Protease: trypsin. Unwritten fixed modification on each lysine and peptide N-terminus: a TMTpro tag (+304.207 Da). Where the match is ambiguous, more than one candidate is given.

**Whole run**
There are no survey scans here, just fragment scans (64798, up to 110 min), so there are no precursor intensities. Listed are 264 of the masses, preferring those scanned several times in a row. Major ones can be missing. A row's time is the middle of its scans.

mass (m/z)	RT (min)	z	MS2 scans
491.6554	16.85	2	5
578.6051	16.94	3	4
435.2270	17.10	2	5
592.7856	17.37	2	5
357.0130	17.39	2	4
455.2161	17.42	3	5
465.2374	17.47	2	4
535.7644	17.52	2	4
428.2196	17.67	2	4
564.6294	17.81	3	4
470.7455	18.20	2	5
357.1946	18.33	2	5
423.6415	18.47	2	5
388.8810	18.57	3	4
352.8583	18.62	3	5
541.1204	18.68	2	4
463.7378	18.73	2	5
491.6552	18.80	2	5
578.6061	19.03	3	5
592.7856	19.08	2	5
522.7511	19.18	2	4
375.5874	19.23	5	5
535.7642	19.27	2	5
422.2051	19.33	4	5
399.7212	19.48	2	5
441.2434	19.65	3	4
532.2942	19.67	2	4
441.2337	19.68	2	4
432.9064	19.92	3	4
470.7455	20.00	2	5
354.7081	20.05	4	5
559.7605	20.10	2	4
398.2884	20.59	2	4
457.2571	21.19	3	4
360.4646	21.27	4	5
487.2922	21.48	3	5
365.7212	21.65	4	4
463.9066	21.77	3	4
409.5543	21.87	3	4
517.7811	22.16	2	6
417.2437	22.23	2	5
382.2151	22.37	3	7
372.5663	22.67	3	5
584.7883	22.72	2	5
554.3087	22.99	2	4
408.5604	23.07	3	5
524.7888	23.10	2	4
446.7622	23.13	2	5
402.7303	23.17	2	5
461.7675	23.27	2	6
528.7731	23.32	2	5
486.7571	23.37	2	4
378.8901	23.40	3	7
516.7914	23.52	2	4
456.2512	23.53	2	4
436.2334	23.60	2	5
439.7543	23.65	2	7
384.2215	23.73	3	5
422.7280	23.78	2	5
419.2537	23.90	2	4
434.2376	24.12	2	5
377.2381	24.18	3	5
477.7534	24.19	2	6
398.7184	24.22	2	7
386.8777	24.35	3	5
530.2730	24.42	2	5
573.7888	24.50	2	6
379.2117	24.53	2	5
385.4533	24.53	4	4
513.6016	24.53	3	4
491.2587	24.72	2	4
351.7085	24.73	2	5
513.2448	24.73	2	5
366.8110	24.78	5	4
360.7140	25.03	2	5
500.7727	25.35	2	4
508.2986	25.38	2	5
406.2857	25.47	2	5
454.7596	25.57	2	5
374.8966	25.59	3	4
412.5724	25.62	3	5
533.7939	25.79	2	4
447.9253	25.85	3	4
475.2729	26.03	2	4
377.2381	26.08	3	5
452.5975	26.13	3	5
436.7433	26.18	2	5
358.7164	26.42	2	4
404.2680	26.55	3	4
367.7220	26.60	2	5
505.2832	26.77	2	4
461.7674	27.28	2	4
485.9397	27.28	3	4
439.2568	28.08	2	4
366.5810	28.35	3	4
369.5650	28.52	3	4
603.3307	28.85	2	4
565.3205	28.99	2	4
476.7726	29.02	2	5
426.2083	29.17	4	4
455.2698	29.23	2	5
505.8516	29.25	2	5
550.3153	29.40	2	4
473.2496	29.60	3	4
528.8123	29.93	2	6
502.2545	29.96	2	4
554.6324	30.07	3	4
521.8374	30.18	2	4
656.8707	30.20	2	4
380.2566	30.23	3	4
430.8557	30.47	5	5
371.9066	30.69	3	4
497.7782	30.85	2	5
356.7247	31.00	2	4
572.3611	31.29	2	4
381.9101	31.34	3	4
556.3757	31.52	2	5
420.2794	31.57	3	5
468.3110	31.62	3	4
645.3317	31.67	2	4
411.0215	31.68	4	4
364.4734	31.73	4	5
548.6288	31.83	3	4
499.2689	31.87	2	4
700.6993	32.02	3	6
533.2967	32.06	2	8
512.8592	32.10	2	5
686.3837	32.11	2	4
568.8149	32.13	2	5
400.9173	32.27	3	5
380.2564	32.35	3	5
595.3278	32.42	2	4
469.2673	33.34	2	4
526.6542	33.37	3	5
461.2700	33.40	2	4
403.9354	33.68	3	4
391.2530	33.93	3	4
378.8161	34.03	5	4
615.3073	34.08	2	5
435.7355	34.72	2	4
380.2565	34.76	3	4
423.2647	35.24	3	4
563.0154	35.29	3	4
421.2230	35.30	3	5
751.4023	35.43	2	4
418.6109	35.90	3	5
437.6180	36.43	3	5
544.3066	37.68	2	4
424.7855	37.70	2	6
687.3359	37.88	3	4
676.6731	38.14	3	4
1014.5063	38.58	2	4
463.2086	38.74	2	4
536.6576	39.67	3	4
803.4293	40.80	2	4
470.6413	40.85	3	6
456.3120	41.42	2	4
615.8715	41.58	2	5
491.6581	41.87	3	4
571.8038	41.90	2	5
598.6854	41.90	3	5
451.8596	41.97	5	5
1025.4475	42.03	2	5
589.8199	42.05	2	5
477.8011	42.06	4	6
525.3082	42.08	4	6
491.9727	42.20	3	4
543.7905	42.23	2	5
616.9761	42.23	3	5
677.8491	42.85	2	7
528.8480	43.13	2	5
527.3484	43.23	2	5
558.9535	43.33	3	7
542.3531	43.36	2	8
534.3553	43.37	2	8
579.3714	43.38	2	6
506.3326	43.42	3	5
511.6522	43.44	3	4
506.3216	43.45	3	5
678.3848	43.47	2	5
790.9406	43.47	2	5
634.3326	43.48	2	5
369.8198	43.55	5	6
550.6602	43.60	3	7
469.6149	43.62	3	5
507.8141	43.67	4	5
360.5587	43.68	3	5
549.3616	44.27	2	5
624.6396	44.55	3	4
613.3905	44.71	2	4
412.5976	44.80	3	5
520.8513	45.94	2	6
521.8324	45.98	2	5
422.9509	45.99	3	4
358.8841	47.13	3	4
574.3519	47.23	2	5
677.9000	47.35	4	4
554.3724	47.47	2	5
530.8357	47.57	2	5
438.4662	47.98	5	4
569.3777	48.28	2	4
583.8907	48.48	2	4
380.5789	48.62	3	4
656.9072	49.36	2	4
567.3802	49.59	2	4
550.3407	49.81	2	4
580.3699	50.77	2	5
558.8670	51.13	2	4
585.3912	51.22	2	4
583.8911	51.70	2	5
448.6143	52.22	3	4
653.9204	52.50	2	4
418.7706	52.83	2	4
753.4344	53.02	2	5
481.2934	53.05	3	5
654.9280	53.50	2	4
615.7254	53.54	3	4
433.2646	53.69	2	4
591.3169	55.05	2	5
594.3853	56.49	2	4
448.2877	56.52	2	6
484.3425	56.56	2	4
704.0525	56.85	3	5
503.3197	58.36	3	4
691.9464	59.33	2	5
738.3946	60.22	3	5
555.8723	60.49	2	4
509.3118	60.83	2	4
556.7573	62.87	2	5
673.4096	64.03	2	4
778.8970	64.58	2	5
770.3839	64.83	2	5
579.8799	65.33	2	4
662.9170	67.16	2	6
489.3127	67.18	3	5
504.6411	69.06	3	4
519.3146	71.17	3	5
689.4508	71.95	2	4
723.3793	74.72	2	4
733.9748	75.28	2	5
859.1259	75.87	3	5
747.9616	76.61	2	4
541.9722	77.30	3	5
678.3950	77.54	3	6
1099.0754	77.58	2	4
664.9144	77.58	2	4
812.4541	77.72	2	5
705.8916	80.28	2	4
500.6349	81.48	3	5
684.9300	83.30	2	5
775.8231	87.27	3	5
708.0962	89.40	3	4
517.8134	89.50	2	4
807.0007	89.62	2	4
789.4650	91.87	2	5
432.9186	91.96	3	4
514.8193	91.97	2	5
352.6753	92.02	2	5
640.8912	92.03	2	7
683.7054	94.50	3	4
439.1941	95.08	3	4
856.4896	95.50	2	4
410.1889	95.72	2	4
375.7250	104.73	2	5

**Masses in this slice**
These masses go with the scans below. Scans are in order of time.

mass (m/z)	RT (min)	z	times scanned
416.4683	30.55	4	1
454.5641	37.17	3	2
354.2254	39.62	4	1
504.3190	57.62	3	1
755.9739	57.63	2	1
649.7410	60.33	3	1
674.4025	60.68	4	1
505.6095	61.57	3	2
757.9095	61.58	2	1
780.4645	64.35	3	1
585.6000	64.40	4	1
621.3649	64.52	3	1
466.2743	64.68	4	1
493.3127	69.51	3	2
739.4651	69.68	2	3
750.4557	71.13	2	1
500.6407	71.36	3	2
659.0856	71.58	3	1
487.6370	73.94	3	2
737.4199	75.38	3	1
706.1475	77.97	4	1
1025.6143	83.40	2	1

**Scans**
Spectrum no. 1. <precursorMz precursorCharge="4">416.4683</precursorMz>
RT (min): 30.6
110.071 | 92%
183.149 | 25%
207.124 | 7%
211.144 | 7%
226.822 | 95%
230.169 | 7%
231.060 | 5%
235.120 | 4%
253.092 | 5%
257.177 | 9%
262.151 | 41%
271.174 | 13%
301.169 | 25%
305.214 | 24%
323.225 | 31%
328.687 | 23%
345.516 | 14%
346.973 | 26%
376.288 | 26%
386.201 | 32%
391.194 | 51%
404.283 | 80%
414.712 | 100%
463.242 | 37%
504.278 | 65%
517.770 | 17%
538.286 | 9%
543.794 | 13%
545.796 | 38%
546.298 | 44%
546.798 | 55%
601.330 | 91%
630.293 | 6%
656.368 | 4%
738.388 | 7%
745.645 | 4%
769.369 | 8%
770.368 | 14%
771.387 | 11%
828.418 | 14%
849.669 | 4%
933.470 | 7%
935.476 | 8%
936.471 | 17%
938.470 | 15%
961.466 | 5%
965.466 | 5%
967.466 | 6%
ID: VHDDGPHPIESR
How sure: 0.70
Could also be: VHDDGPHPLESR (0.30)
I/L variants: identical fragment masses.
Assignments for the first candidate: y2 at 262.151, y3 at 391.194, y4 at 504.278, y5 at 601.330, y5++ at 301.169, y6 at 738.388, y11++ at 630.293, b1 at 404.283, b2++ at 271.174, b3 at 656.368, b3++ at 328.687, b4++ at 386.201, b5 at 828.418, b5++ at 414.712, b6++ at 463.242, a1 at 376.288, int(PI-CO) at 183.149, int(PH-CO) at 207.124, int(PI) at 211.144, int(DD) at 231.060, int(PH) at 235.120, int(HD) at 253.092, immonium H at 110.071, intact tag at 305.214

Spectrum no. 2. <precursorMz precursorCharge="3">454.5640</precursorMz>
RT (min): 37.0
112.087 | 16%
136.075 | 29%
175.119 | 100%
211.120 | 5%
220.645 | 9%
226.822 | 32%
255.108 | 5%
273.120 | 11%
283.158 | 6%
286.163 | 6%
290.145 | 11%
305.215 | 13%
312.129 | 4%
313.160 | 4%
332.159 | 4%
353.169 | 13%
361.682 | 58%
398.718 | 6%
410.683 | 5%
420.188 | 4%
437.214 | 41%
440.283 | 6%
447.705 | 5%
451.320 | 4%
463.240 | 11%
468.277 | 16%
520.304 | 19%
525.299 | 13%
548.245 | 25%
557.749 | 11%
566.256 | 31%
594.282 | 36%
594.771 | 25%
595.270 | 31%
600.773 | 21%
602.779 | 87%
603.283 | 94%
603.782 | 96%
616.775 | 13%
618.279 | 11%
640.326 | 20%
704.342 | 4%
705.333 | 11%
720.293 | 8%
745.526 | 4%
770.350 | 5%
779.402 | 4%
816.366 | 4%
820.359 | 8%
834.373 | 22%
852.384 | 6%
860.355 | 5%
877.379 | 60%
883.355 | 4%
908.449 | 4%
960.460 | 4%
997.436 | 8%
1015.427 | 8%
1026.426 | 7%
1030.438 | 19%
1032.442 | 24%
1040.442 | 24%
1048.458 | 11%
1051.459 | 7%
ID: YGDREFDR
How sure: 0.99
Assignments: y1 at 175.119, y2 at 290.145, y3 at 437.214, y4 at 566.256, y5++ at 361.682, y7++ at 447.705, b1 at 468.277, b2 at 525.299, b3 at 640.326, b4++ at 398.718, b5++ at 463.240, b7++ at 594.282, y2-NH3 at 273.120, y3-NH3 at 420.188, y4-H2O at 548.245, y5-H2O at 704.342, y5-NH3 at 705.333, y5-NH3++ at 353.169, y6-NH3 at 820.359, y6-NH3++ at 410.683, y7-NH3 at 877.379, b4-NH3 at 779.402, b5-NH3 at 908.449, a1 at 440.283, immonium R-NH3 at 112.087, immonium Y at 136.075, intact tag at 305.215

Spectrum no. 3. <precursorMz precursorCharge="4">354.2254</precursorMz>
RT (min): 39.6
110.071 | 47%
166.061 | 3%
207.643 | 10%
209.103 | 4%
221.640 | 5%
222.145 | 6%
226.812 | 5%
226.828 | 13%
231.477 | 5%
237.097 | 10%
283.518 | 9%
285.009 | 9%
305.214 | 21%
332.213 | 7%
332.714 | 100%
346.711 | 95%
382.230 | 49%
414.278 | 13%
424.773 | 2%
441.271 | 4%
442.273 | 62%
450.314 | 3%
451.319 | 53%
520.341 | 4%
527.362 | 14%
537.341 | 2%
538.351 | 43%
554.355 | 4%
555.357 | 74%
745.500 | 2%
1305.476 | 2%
ID: HIHALSK
How sure: 0.99
Assignments: y1 at 451.319, y2 at 538.351, b1 at 442.273, b1++ at 221.640, b2 at 555.357, b3++ at 346.711, b3+++ at 231.477, b4++ at 382.230, y2-H2O at 520.341, b2-H2O at 537.341, a1 at 414.278, a2 at 527.362, int(HA) at 209.103, immonium H at 110.071, intact tag at 305.214

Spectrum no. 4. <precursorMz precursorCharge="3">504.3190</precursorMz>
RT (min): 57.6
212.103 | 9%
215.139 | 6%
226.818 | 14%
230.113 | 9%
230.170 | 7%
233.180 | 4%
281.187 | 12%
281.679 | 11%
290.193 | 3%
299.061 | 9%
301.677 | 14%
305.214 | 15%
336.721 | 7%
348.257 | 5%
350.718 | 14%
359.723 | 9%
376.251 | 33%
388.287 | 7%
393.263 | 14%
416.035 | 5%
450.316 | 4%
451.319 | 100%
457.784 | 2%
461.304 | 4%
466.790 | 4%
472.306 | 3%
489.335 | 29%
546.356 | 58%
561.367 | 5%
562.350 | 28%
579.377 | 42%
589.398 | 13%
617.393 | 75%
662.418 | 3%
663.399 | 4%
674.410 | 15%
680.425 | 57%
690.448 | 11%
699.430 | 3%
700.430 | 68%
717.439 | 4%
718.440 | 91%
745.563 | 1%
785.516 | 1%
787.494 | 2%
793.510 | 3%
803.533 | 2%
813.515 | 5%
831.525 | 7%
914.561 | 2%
ID: ALGATITQK
How sure: 0.99
Assignments: y1 at 451.319, y2 at 579.377, y2++ at 290.193, y3 at 680.425, y4 at 793.510, b1 at 376.251, b2 at 489.335, b3 at 546.356, b4 at 617.393, b5 at 718.440, b6 at 831.525, y2-H2O at 561.367, y2-NH3 at 562.350, y2-NH3++ at 281.679, y3-H2O at 662.418, y3-NH3 at 663.399, b5-H2O at 700.430, b6-H2O at 813.515, b7-H2O at 914.561, a1 at 348.257, a4 at 589.398, a5 at 690.448, a6 at 803.533, int(TQ-H2O) at 212.103, int(TI) at 215.139, int(TQ) at 230.113, intact tag at 305.214

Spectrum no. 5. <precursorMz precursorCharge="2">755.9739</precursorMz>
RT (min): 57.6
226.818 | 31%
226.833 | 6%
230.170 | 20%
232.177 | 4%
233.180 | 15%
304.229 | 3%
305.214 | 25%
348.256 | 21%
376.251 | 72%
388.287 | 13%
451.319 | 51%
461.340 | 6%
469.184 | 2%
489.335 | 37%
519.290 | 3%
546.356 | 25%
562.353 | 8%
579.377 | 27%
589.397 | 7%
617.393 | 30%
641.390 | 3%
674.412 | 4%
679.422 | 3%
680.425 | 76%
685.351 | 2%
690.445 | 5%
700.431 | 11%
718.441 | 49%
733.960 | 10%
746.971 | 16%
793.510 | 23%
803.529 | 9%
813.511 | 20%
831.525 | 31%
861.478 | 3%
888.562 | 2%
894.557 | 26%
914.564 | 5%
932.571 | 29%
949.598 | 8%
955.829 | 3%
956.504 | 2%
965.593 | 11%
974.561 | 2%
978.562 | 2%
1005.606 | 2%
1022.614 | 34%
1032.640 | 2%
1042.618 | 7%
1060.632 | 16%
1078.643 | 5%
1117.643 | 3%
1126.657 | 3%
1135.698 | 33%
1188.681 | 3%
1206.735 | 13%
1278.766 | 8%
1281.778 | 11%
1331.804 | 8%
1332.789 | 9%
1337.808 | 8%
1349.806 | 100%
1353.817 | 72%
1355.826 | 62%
Same neutral mass as scan 4, in a different charge state and at about the same time. Recurring here: scan 4's b3, b4, b5, b6, y1, y2, y3 and y4.
ID: ALGATITQK
How sure: 0.99
Assignments: y1 at 451.319, y2 at 579.377, y3 at 680.425, y4 at 793.510, y5 at 894.557, y6 at 965.593, y7 at 1022.614, y8 at 1135.698, b1 at 376.251, b2 at 489.335, b3 at 546.356, b4 at 617.393, b5 at 718.441, b6 at 831.525, b7 at 932.571, b8 at 1060.632, y2-NH3 at 562.353, b5-H2O at 700.431, b6-H2O at 813.511, b7-H2O at 914.564, b8-H2O at 1042.618, a1 at 348.256, a2 at 461.340, a4 at 589.397, a5 at 690.445, a6 at 803.529, a8 at 1032.640, precursor-H2O++ at 746.971, intact tag at 305.214

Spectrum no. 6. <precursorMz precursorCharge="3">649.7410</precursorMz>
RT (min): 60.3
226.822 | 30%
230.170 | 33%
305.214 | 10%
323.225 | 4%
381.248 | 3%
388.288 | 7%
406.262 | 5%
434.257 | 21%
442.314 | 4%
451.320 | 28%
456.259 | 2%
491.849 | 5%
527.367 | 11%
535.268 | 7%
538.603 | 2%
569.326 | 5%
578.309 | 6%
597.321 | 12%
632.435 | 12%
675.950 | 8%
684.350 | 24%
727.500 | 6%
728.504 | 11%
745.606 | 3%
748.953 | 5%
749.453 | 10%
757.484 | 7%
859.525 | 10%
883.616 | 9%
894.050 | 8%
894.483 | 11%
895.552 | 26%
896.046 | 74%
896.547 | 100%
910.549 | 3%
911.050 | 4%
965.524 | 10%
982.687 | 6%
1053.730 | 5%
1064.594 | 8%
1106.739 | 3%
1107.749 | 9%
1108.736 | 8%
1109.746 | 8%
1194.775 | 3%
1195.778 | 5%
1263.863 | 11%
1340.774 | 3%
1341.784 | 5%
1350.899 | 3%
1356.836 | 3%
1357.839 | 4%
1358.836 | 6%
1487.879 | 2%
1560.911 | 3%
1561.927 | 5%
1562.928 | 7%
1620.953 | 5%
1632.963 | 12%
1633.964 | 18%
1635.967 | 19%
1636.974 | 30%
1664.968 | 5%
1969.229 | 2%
ID: EYSPLAVKK
How sure: 0.99
Assignments: y1 at 451.320, y2 at 883.616, y2++ at 442.314, y3 at 982.687, y3++ at 491.849, y4 at 1053.730, y4++ at 527.367, y6 at 1263.863, y6++ at 632.435, y7 at 1350.899, y7++ at 675.950, y8++ at 757.484, b1 at 434.257, b2 at 597.321, b3 at 684.350, b5 at 894.483, b6 at 965.524, b7 at 1064.594, b8++ at 748.953, a1 at 406.262, a2 at 569.326, int(PLAV) at 381.248, intact tag at 305.214

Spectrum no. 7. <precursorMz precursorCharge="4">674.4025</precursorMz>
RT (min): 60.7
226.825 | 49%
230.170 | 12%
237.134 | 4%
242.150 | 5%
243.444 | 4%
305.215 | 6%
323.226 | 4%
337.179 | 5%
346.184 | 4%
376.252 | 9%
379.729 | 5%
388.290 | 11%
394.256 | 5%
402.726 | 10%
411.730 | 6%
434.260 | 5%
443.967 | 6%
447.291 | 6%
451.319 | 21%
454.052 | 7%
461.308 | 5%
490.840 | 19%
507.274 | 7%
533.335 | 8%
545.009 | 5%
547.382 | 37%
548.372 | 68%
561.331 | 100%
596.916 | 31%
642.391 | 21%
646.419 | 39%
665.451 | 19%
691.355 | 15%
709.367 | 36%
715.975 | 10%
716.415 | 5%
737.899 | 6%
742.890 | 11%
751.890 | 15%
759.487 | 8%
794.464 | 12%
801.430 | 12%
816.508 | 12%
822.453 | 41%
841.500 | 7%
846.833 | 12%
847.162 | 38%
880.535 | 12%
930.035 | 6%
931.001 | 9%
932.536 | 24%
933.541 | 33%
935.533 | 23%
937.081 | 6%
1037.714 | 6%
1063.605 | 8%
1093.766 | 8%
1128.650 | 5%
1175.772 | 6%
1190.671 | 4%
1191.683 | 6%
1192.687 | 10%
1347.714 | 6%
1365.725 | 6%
ID: SDTTILQNSTHVIKPK
How sure: 0.99
Assignments: y1 at 451.319, y2 at 548.372, y3++ at 490.840, y4 at 1093.766, y4++ at 547.382, y5++ at 596.916, y6++ at 665.451, y6+++ at 443.967, y7++ at 715.975, y8++ at 759.487, y9++ at 816.508, y10++ at 880.535, y11++ at 937.081, b2 at 507.274, b4 at 709.367, b5 at 822.453, b6 at 935.533, b7 at 1063.605, b10 at 1365.725, b11++ at 751.890, b12++ at 801.430, b14+++ at 716.415, b4-H2O at 691.355, b10-H2O at 1347.714, b11-H2O++ at 742.890, int(HV) at 237.134, int(LQ) at 242.150, intact tag at 305.215

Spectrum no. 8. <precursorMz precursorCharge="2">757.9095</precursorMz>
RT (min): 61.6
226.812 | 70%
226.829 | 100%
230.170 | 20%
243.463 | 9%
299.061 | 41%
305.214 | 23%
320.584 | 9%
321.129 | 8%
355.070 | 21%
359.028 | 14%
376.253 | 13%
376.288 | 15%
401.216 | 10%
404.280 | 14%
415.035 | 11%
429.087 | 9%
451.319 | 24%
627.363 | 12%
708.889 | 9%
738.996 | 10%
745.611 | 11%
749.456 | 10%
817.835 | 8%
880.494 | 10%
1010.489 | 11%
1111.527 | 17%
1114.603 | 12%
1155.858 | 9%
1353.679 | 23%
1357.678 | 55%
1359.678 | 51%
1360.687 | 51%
ID: VTIMMPHPER
How sure: 0.90
Assignments: y3 at 401.216, y8 at 1010.489, y9 at 1111.527, b1 at 404.280, b4 at 749.456, b5 at 880.494, b7 at 1114.603, a1 at 376.288, intact tag at 305.214

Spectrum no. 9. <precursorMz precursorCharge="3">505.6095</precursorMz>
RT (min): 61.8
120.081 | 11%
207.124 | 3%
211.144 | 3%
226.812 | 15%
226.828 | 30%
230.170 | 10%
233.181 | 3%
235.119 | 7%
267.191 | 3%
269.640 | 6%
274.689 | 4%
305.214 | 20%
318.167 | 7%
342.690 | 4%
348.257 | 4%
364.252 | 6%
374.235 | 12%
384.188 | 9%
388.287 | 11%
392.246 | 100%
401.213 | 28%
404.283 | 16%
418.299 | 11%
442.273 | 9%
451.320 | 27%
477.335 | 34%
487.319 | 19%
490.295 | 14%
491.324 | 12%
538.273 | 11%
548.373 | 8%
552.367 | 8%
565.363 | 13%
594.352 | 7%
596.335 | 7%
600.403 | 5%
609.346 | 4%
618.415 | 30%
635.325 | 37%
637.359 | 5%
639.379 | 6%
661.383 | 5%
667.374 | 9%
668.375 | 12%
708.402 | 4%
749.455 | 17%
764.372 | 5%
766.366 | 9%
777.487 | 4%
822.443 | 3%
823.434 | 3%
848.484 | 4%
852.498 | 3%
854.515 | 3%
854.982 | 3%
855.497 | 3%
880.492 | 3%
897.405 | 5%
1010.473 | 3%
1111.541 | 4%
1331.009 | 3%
The same neutral mass as scan 8, in a different charge state and at about the same time. The peaks in common include that scan's b1, b4, b5, y3 and y9.
ID: VTIMMPHPER
How sure: 0.99
Assignments: y3 at 401.213, y4 at 538.273, y4++ at 269.640, y5 at 635.325, y5++ at 318.167, y6 at 766.366, y7 at 897.405, y9 at 1111.541, b1 at 404.283, b3 at 618.415, b4 at 749.455, b5 at 880.492, y3-NH3 at 384.188, b2-H2O at 487.319, b3-H2O at 600.403, a2 at 477.335, a5 at 852.498, intact tag at 305.214

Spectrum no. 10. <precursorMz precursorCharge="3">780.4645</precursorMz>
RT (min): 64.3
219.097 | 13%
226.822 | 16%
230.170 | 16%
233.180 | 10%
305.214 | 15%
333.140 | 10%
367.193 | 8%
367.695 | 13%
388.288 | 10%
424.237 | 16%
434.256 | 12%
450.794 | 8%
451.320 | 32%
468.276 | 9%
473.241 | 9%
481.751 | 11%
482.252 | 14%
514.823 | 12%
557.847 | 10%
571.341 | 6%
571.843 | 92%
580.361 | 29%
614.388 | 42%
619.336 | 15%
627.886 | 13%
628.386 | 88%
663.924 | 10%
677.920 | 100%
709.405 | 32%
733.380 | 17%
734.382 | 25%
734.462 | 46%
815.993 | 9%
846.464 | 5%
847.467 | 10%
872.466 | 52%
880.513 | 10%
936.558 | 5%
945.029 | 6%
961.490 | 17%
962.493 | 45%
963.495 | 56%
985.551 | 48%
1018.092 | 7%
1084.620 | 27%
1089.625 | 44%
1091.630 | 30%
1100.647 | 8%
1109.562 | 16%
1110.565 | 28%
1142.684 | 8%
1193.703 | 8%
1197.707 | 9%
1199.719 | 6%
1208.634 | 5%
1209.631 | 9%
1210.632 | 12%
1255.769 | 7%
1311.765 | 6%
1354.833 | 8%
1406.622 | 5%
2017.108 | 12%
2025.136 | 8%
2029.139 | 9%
ID: YKQNIVLYEEK
How sure: 0.99
Assignments: y1 at 451.320, y2 at 580.361, y3 at 709.405, y4 at 872.466, y5 at 985.551, y6 at 1084.620, y7 at 1197.707, y10++ at 936.558, b1 at 468.276, b2++ at 450.794, b3++ at 514.823, b4 at 1142.684, b4++ at 571.843, b5 at 1255.769, b5++ at 628.386, b6 at 1354.833, b6++ at 677.920, b7++ at 734.462, b8++ at 815.993, b9++ at 880.513, b10++ at 945.029, intact tag at 305.214

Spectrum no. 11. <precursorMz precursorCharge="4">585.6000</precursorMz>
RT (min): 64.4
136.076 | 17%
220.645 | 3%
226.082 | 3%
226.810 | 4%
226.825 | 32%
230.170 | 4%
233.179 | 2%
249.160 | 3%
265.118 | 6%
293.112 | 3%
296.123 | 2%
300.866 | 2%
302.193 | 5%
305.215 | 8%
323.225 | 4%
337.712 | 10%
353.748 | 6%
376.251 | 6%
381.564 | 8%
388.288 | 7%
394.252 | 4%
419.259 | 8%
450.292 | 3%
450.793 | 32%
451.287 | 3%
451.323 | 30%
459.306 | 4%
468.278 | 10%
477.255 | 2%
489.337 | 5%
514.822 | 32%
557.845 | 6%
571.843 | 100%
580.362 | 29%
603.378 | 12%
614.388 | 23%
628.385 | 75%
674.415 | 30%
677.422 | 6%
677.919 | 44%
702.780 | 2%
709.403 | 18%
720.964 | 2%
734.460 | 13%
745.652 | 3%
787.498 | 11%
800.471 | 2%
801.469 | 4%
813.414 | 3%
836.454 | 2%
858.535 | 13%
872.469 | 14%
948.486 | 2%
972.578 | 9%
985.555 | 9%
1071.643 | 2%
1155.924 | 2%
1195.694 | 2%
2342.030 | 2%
Same neutral mass as scan 10, in a different charge state and at about the same time. Shared peaks include scan 10's b5++, b6++, b7++, y1, y2, y3, y4 and y5.
ID: YKQNIVLYEEK
How sure: 0.99
Assignments: y1 at 451.323, y2 at 580.362, y3 at 709.403, y4 at 872.469, y5 at 985.555, b1 at 468.278, b2++ at 450.793, b3++ at 514.822, b4++ at 571.843, b5++ at 628.385, b6++ at 677.919, b7++ at 734.460, int(YE-CO) at 265.118, int(YE) at 293.112, immonium Y at 136.076, intact tag at 305.215

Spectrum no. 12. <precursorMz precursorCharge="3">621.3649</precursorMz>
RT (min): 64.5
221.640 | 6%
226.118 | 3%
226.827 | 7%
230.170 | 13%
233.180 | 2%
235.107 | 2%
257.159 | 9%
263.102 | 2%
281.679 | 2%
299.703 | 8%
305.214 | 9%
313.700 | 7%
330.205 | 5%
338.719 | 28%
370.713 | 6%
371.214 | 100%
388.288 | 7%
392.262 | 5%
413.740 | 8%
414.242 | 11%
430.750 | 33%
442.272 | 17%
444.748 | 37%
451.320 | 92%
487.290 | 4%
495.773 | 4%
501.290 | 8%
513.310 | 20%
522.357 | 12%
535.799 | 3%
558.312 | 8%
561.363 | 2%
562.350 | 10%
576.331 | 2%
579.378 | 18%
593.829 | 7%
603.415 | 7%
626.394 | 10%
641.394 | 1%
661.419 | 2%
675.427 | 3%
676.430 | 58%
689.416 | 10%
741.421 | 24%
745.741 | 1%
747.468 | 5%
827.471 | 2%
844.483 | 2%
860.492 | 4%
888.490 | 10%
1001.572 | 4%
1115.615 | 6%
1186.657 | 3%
ID: HAIDFLNAPQK
How sure: 0.99
Assignments: y1 at 451.320, y2 at 579.378, y3 at 676.430, y3++ at 338.719, y4 at 747.468, b1 at 442.272, b1++ at 221.640, b2 at 513.310, b2++ at 257.159, b3 at 626.394, b3++ at 313.700, b4 at 741.421, b4++ at 371.214, b5 at 888.490, b5++ at 444.748, b6 at 1001.572, b6++ at 501.290, b7 at 1115.615, b7++ at 558.312, b8 at 1186.657, b8++ at 593.829, y2-NH3 at 562.350, y2-NH3++ at 281.679, y3-NH3++ at 330.205, y5-NH3 at 844.483, a5 at 860.492, int(PQ) at 226.118, int(DF-CO) at 235.107, int(DF) at 263.102, intact tag at 305.214

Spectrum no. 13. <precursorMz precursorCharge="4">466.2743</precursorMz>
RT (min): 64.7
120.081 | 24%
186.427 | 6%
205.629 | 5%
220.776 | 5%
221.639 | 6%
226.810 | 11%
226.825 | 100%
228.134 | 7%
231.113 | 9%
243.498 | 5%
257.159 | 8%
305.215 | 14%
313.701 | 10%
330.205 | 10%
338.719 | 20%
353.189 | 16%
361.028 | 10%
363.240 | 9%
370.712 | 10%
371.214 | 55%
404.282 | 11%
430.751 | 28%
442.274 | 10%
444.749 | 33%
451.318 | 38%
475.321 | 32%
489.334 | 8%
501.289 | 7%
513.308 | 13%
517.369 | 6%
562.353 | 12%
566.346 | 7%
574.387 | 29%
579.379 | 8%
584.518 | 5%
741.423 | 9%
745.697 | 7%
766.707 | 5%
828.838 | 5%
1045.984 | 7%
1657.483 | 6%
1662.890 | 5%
Same neutral mass as scan 12, in a different charge state and at about the same time. The peaks in common include scan 12's b3++, b4, b4++, b5++, b6++, y1, y2 and y3++.
ID: HAIDFLNAPQK
How sure: 0.99
Assignments: y1 at 451.318, y2 at 579.379, y3++ at 338.719, b1 at 442.274, b1++ at 221.639, b2 at 513.308, b2++ at 257.159, b3++ at 313.701, b4 at 741.423, b4++ at 371.214, b5++ at 444.749, b6++ at 501.289, y2-NH3 at 562.353, y3-NH3++ at 330.205, int(LN) at 228.134, immonium F at 120.081, intact tag at 305.215

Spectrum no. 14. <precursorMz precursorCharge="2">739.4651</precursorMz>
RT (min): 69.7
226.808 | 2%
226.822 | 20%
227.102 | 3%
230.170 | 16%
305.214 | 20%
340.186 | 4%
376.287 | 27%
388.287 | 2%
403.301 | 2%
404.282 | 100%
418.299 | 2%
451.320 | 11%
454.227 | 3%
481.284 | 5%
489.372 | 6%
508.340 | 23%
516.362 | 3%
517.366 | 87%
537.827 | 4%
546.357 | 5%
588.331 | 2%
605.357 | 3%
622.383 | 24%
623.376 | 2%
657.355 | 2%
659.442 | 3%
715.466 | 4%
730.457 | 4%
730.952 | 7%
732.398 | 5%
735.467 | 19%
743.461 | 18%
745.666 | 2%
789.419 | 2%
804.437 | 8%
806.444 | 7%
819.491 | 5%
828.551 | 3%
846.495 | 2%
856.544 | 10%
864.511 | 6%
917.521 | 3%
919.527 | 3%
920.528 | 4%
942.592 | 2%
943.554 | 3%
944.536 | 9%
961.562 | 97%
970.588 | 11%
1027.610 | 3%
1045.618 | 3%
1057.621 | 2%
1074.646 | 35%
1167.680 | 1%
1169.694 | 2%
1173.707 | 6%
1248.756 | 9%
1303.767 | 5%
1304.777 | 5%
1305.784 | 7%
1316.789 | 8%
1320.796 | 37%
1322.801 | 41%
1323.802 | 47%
ID: VLPELNGK
How sure: 0.95
Assignments: y1 at 451.320, y2 at 508.340, y3 at 622.383, y4 at 735.467, y5 at 864.511, y6 at 961.562, y6++ at 481.284, y7 at 1074.646, y7++ at 537.827, b1 at 404.282, b2 at 517.366, b4 at 743.461, b5 at 856.544, b6 at 970.588, b7 at 1027.610, y3-NH3 at 605.357, y5-H2O at 846.495, y6-H2O at 943.554, y6-NH3 at 944.536, y7-NH3 at 1057.621, a1 at 376.287, a2 at 489.372, a4 at 715.466, a5 at 828.551, a6 at 942.592, precursor-H2O++ at 730.457, precursor-NH3++ at 730.952, int(PE) at 227.102, int(LPE) at 340.186, int(PELN) at 454.227, intact tag at 305.214

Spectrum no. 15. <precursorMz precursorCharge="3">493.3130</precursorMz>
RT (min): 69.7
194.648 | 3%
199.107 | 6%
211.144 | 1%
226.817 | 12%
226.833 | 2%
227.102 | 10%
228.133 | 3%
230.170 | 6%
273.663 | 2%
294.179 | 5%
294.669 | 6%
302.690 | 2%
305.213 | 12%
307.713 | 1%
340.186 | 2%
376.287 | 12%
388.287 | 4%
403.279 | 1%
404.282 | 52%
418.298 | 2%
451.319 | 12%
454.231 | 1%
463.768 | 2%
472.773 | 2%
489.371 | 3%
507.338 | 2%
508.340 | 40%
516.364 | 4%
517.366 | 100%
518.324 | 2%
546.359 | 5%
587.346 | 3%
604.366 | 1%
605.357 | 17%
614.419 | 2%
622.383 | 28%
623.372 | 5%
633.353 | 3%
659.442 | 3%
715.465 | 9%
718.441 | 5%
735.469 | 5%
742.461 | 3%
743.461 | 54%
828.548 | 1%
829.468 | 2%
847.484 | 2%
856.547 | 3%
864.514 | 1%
Same neutral mass as scan 14, at another charge and at about the same time. Shared peaks include scan 14's b2, b4, b5, y1, y2, y3, y4 and y5.
ID: VLPELNGK
How sure: 0.95
Assignments: y1 at 451.319, y2 at 508.340, y3 at 622.383, y4 at 735.469, y5 at 864.514, b1 at 404.282, b2 at 517.366, b3 at 614.419, b4 at 743.461, b5 at 856.547, y3-NH3 at 605.357, y4-NH3 at 718.441, y5-NH3 at 847.484, y6-NH3++ at 472.773, a1 at 376.287, a2 at 489.371, a4 at 715.465, a5 at 828.548, int(PE-CO) at 199.107, int(LP) at 211.144, int(PE) at 227.102, int(LN) at 228.133, int(LPE) at 340.186, int(PELN) at 454.231, intact tag at 305.213

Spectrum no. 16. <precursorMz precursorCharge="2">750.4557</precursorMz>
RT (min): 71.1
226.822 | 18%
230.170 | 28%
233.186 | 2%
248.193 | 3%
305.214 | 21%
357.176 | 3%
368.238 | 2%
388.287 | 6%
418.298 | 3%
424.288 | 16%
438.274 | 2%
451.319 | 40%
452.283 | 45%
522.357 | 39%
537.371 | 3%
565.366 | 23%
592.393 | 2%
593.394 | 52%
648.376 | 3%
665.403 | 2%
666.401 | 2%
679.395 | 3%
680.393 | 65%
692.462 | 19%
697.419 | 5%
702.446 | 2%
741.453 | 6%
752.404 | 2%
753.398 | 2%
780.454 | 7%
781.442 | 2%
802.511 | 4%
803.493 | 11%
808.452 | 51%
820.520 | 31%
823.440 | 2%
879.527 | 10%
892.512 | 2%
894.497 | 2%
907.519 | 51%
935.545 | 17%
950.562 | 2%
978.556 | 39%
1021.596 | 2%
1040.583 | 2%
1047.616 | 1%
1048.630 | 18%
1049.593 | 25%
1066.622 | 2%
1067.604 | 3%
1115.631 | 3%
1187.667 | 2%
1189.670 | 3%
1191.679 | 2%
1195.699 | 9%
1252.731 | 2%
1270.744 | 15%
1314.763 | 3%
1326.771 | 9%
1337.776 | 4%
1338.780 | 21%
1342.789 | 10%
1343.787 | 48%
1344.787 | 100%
ID: FLDQVAAK
How sure: 0.99
Assignments: y1 at 451.319, y2 at 522.357, y3 at 593.394, y4 at 692.462, y5 at 820.520, y6 at 935.545, y7 at 1048.630, b1 at 452.283, b2 at 565.366, b3 at 680.393, b4 at 808.452, b5 at 907.519, b6 at 978.556, b7 at 1049.593, y5-NH3 at 803.493, a1 at 424.288, a2 at 537.371, a4 at 780.454, a5 at 879.527, a6 at 950.562, a7 at 1021.596, precursor-H2O++ at 741.453, int(LDQ) at 357.176, intact tag at 305.214

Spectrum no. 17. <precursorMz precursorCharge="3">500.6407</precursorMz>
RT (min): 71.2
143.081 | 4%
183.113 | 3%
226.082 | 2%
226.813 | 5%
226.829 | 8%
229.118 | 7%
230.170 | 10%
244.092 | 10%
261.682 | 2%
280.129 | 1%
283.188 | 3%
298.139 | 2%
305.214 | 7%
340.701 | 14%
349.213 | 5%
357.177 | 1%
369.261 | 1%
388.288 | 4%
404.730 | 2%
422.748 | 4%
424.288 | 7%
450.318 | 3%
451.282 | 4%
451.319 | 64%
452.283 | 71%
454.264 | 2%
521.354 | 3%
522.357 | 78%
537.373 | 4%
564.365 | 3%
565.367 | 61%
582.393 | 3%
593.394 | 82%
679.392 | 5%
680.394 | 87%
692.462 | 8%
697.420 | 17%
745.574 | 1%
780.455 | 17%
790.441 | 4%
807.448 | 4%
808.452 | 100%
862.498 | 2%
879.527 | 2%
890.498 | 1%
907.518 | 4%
The same neutral mass as scan 16, in a different charge state and at about the same time. Recurring here: scan 16's b2, b3, b4, b5, y1, y2, y3 and y4.
ID: FLDQVAAK
How sure: 0.99
Assignments: y1 at 451.319, y2 at 522.357, y2++ at 261.682, y3 at 593.394, y4 at 692.462, b1 at 452.283, b2 at 565.367, b3 at 680.394, b4 at 808.452, b5 at 907.518, b4-H2O at 790.441, b5-NH3 at 890.498, a1 at 424.288, a2 at 537.373, a4 at 780.455, a5 at 879.527, int(AA) at 143.081, int(LD) at 229.118, int(DQ) at 244.092, int(LDQ) at 357.177, intact tag at 305.214

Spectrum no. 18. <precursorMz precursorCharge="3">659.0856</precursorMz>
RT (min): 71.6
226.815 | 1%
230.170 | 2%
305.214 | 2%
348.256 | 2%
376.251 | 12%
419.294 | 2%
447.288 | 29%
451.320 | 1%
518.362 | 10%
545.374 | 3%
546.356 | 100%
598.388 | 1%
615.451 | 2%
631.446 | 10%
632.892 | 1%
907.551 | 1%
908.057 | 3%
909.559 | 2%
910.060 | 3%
ID: VKAEVEIFK
How sure: 0.90
Assignments: y1 at 451.320, y2 at 598.388, b6++ at 632.892, intact tag at 305.214

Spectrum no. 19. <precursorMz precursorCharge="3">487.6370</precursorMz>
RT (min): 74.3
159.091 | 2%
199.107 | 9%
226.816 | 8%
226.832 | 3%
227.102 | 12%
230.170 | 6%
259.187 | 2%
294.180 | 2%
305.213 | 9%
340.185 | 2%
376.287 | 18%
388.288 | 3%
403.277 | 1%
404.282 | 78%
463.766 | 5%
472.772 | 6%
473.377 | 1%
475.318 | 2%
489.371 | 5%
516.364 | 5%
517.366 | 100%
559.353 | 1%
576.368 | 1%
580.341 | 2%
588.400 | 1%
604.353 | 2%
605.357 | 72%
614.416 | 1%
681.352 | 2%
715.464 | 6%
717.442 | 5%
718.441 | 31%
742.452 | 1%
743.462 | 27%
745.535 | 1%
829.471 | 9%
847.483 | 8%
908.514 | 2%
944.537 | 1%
Against scan 14, the neutral mass is about 17.03 Da lighter. Shared peaks include that scan's b1, b2 and b4. Shifted by that mass, divided by the ion's charge: scan 14's y3 to 605.357, y4 to 718.441, y5 to 847.483, y6 to 944.537, y6++ to 472.772.
ID: VLPELN[Ammonia-loss]GK
How sure: 0.70
Could also be: another sequence or form (0.30)
Assignments: y3 at 605.357, y4 at 718.441, y5 at 847.483, y6 at 944.537, y6++ at 472.772, b1 at 404.282, b2 at 517.366, b3 at 614.416, b4 at 743.462, y5-H2O at 829.471, y6-H2O++ at 463.766, a1 at 376.287, a2 at 489.371, a4 at 715.464, int(PE-CO) at 199.107, int(PE) at 227.102, int(LPE) at 340.185, intact tag at 305.213

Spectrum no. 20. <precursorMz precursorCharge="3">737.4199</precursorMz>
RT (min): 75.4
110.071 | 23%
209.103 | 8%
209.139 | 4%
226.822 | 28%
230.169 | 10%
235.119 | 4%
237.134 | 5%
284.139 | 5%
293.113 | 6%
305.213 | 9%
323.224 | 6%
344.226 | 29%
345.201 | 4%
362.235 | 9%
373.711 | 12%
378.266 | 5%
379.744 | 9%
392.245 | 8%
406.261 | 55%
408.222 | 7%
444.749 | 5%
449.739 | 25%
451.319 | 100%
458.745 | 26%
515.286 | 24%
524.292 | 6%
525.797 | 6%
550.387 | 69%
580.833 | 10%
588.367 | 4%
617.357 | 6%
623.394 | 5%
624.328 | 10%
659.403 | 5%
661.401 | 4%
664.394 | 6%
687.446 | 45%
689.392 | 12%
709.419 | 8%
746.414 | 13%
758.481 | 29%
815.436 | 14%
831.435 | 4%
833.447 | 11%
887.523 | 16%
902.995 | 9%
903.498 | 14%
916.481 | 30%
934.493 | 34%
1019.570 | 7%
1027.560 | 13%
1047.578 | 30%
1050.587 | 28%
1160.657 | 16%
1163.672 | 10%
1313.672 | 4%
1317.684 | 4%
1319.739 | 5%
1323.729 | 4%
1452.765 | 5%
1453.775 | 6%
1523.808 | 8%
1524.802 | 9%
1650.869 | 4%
ID: TPWGSTIIYEAHVK
How sure: 0.99
Assignments: y1 at 451.319, y2 at 550.387, y3 at 687.446, y3++ at 344.226, y4 at 758.481, y4++ at 379.744, y5 at 887.523, y6 at 1050.587, y6++ at 525.797, y7 at 1163.672, y13++ at 902.995, b1 at 406.261, b3 at 689.392, b4 at 746.414, b5 at 833.447, b6 at 934.493, b7 at 1047.578, b8 at 1160.657, b9 at 1323.729, b10 at 1452.765, b11 at 1523.808, b5-H2O at 815.436, b6-H2O at 916.481, a1 at 378.266, a3 at 661.401, int(AH) at 209.103, int(HV-CO) at 209.139, int(HV) at 237.134, int(PW) at 284.139, int(YE) at 293.113, immonium H at 110.071, intact tag at 305.213, y13++ isotope at 903.498, b10 isotope at 1453.775, b11 isotope at 1524.802

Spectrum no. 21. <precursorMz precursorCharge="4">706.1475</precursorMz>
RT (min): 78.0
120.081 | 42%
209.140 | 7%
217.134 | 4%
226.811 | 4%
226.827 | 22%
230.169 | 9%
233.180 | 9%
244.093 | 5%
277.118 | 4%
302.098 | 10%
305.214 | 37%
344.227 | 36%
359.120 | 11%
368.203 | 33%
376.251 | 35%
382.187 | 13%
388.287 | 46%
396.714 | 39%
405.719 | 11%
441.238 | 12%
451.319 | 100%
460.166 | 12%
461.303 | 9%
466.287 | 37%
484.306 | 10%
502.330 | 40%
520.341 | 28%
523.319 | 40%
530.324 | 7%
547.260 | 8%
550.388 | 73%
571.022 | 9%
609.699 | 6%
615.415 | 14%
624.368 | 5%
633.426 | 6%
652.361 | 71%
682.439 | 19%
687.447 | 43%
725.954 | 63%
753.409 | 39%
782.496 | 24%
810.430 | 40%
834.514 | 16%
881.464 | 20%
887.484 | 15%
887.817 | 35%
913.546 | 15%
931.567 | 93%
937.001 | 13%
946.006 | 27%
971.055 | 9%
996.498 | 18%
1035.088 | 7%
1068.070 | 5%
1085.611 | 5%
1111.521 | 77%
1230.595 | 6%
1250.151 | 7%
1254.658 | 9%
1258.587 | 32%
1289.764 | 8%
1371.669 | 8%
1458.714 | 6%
ID: AFETGADDFISKPFHVK
How sure: 0.99
Assignments: y1 at 451.319, y2 at 550.388, y3 at 687.447, y3++ at 344.227, y4 at 834.514, y5 at 931.567, y5++ at 466.287, y6++ at 682.439, y7++ at 725.954, y7+++ at 484.306, y8++ at 782.496, y9+++ at 571.022, y10++ at 913.546, y11++ at 971.055, y13++ at 1035.088, y14++ at 1085.611, b1 at 376.251, b2 at 523.319, b3 at 652.361, b4 at 753.409, b5 at 810.430, b6 at 881.464, b7 at 996.498, b8 at 1111.521, b9 at 1258.587, b10 at 1371.669, b11 at 1458.714, b12++ at 946.006, b14++ at 1068.070, b12-H2O++ at 937.001, a3 at 624.368, a9 at 1230.595, int(GAD) at 244.093, int(FE) at 277.118, int(ADD) at 302.098, int(GADD) at 359.120, int(PFH) at 382.187, int(SK-H2O) at 502.330, int(SK) at 520.341, int(ISK-H2O) at 615.415, int(ISK) at 633.426, immonium F at 120.081, intact tag at 305.214

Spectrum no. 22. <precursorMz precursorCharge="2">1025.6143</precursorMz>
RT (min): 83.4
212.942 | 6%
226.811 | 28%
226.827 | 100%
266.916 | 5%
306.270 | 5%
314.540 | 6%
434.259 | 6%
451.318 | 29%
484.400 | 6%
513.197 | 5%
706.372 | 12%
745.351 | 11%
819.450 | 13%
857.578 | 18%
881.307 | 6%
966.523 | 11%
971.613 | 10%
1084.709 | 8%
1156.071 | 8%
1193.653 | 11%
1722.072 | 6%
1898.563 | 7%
ID: ENGTIFLGGPPLVK
How sure: 0.99
Assignments: y1 at 451.318, y5 at 857.578, y7 at 971.613, y8 at 1084.709, b1 at 434.259, b4 at 706.372, b5 at 819.450, b6 at 966.523, b9 at 1193.653

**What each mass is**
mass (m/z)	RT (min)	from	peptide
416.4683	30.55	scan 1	VHDDGPHPIESR (I or L uncertain)
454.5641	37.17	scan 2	YGDREFDR
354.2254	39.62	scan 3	HIHALSK
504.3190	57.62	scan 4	ALGATITQK
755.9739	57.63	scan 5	ALGATITQK
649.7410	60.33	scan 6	EYSPLAVKK
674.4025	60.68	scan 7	SDTTILQNSTHVIKPK
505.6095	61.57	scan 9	VTIMMPHPER
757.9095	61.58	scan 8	VTIMMPHPER
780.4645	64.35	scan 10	YKQNIVLYEEK
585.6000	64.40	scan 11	YKQNIVLYEEK
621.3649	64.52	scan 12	HAIDFLNAPQK
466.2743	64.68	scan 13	HAIDFLNAPQK
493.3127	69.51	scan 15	VLPELNGK
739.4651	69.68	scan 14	VLPELNGK
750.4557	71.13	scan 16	FLDQVAAK
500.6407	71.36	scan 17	FLDQVAAK
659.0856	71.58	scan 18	VKAEVEIFK
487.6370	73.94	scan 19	VLPELN[Ammonia-loss]GK (uncertain)
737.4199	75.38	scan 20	TPWGSTIIYEAHVK
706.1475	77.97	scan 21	AFETGADDFISKPFHVK
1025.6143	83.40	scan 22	ENGTIFLGGPPLVK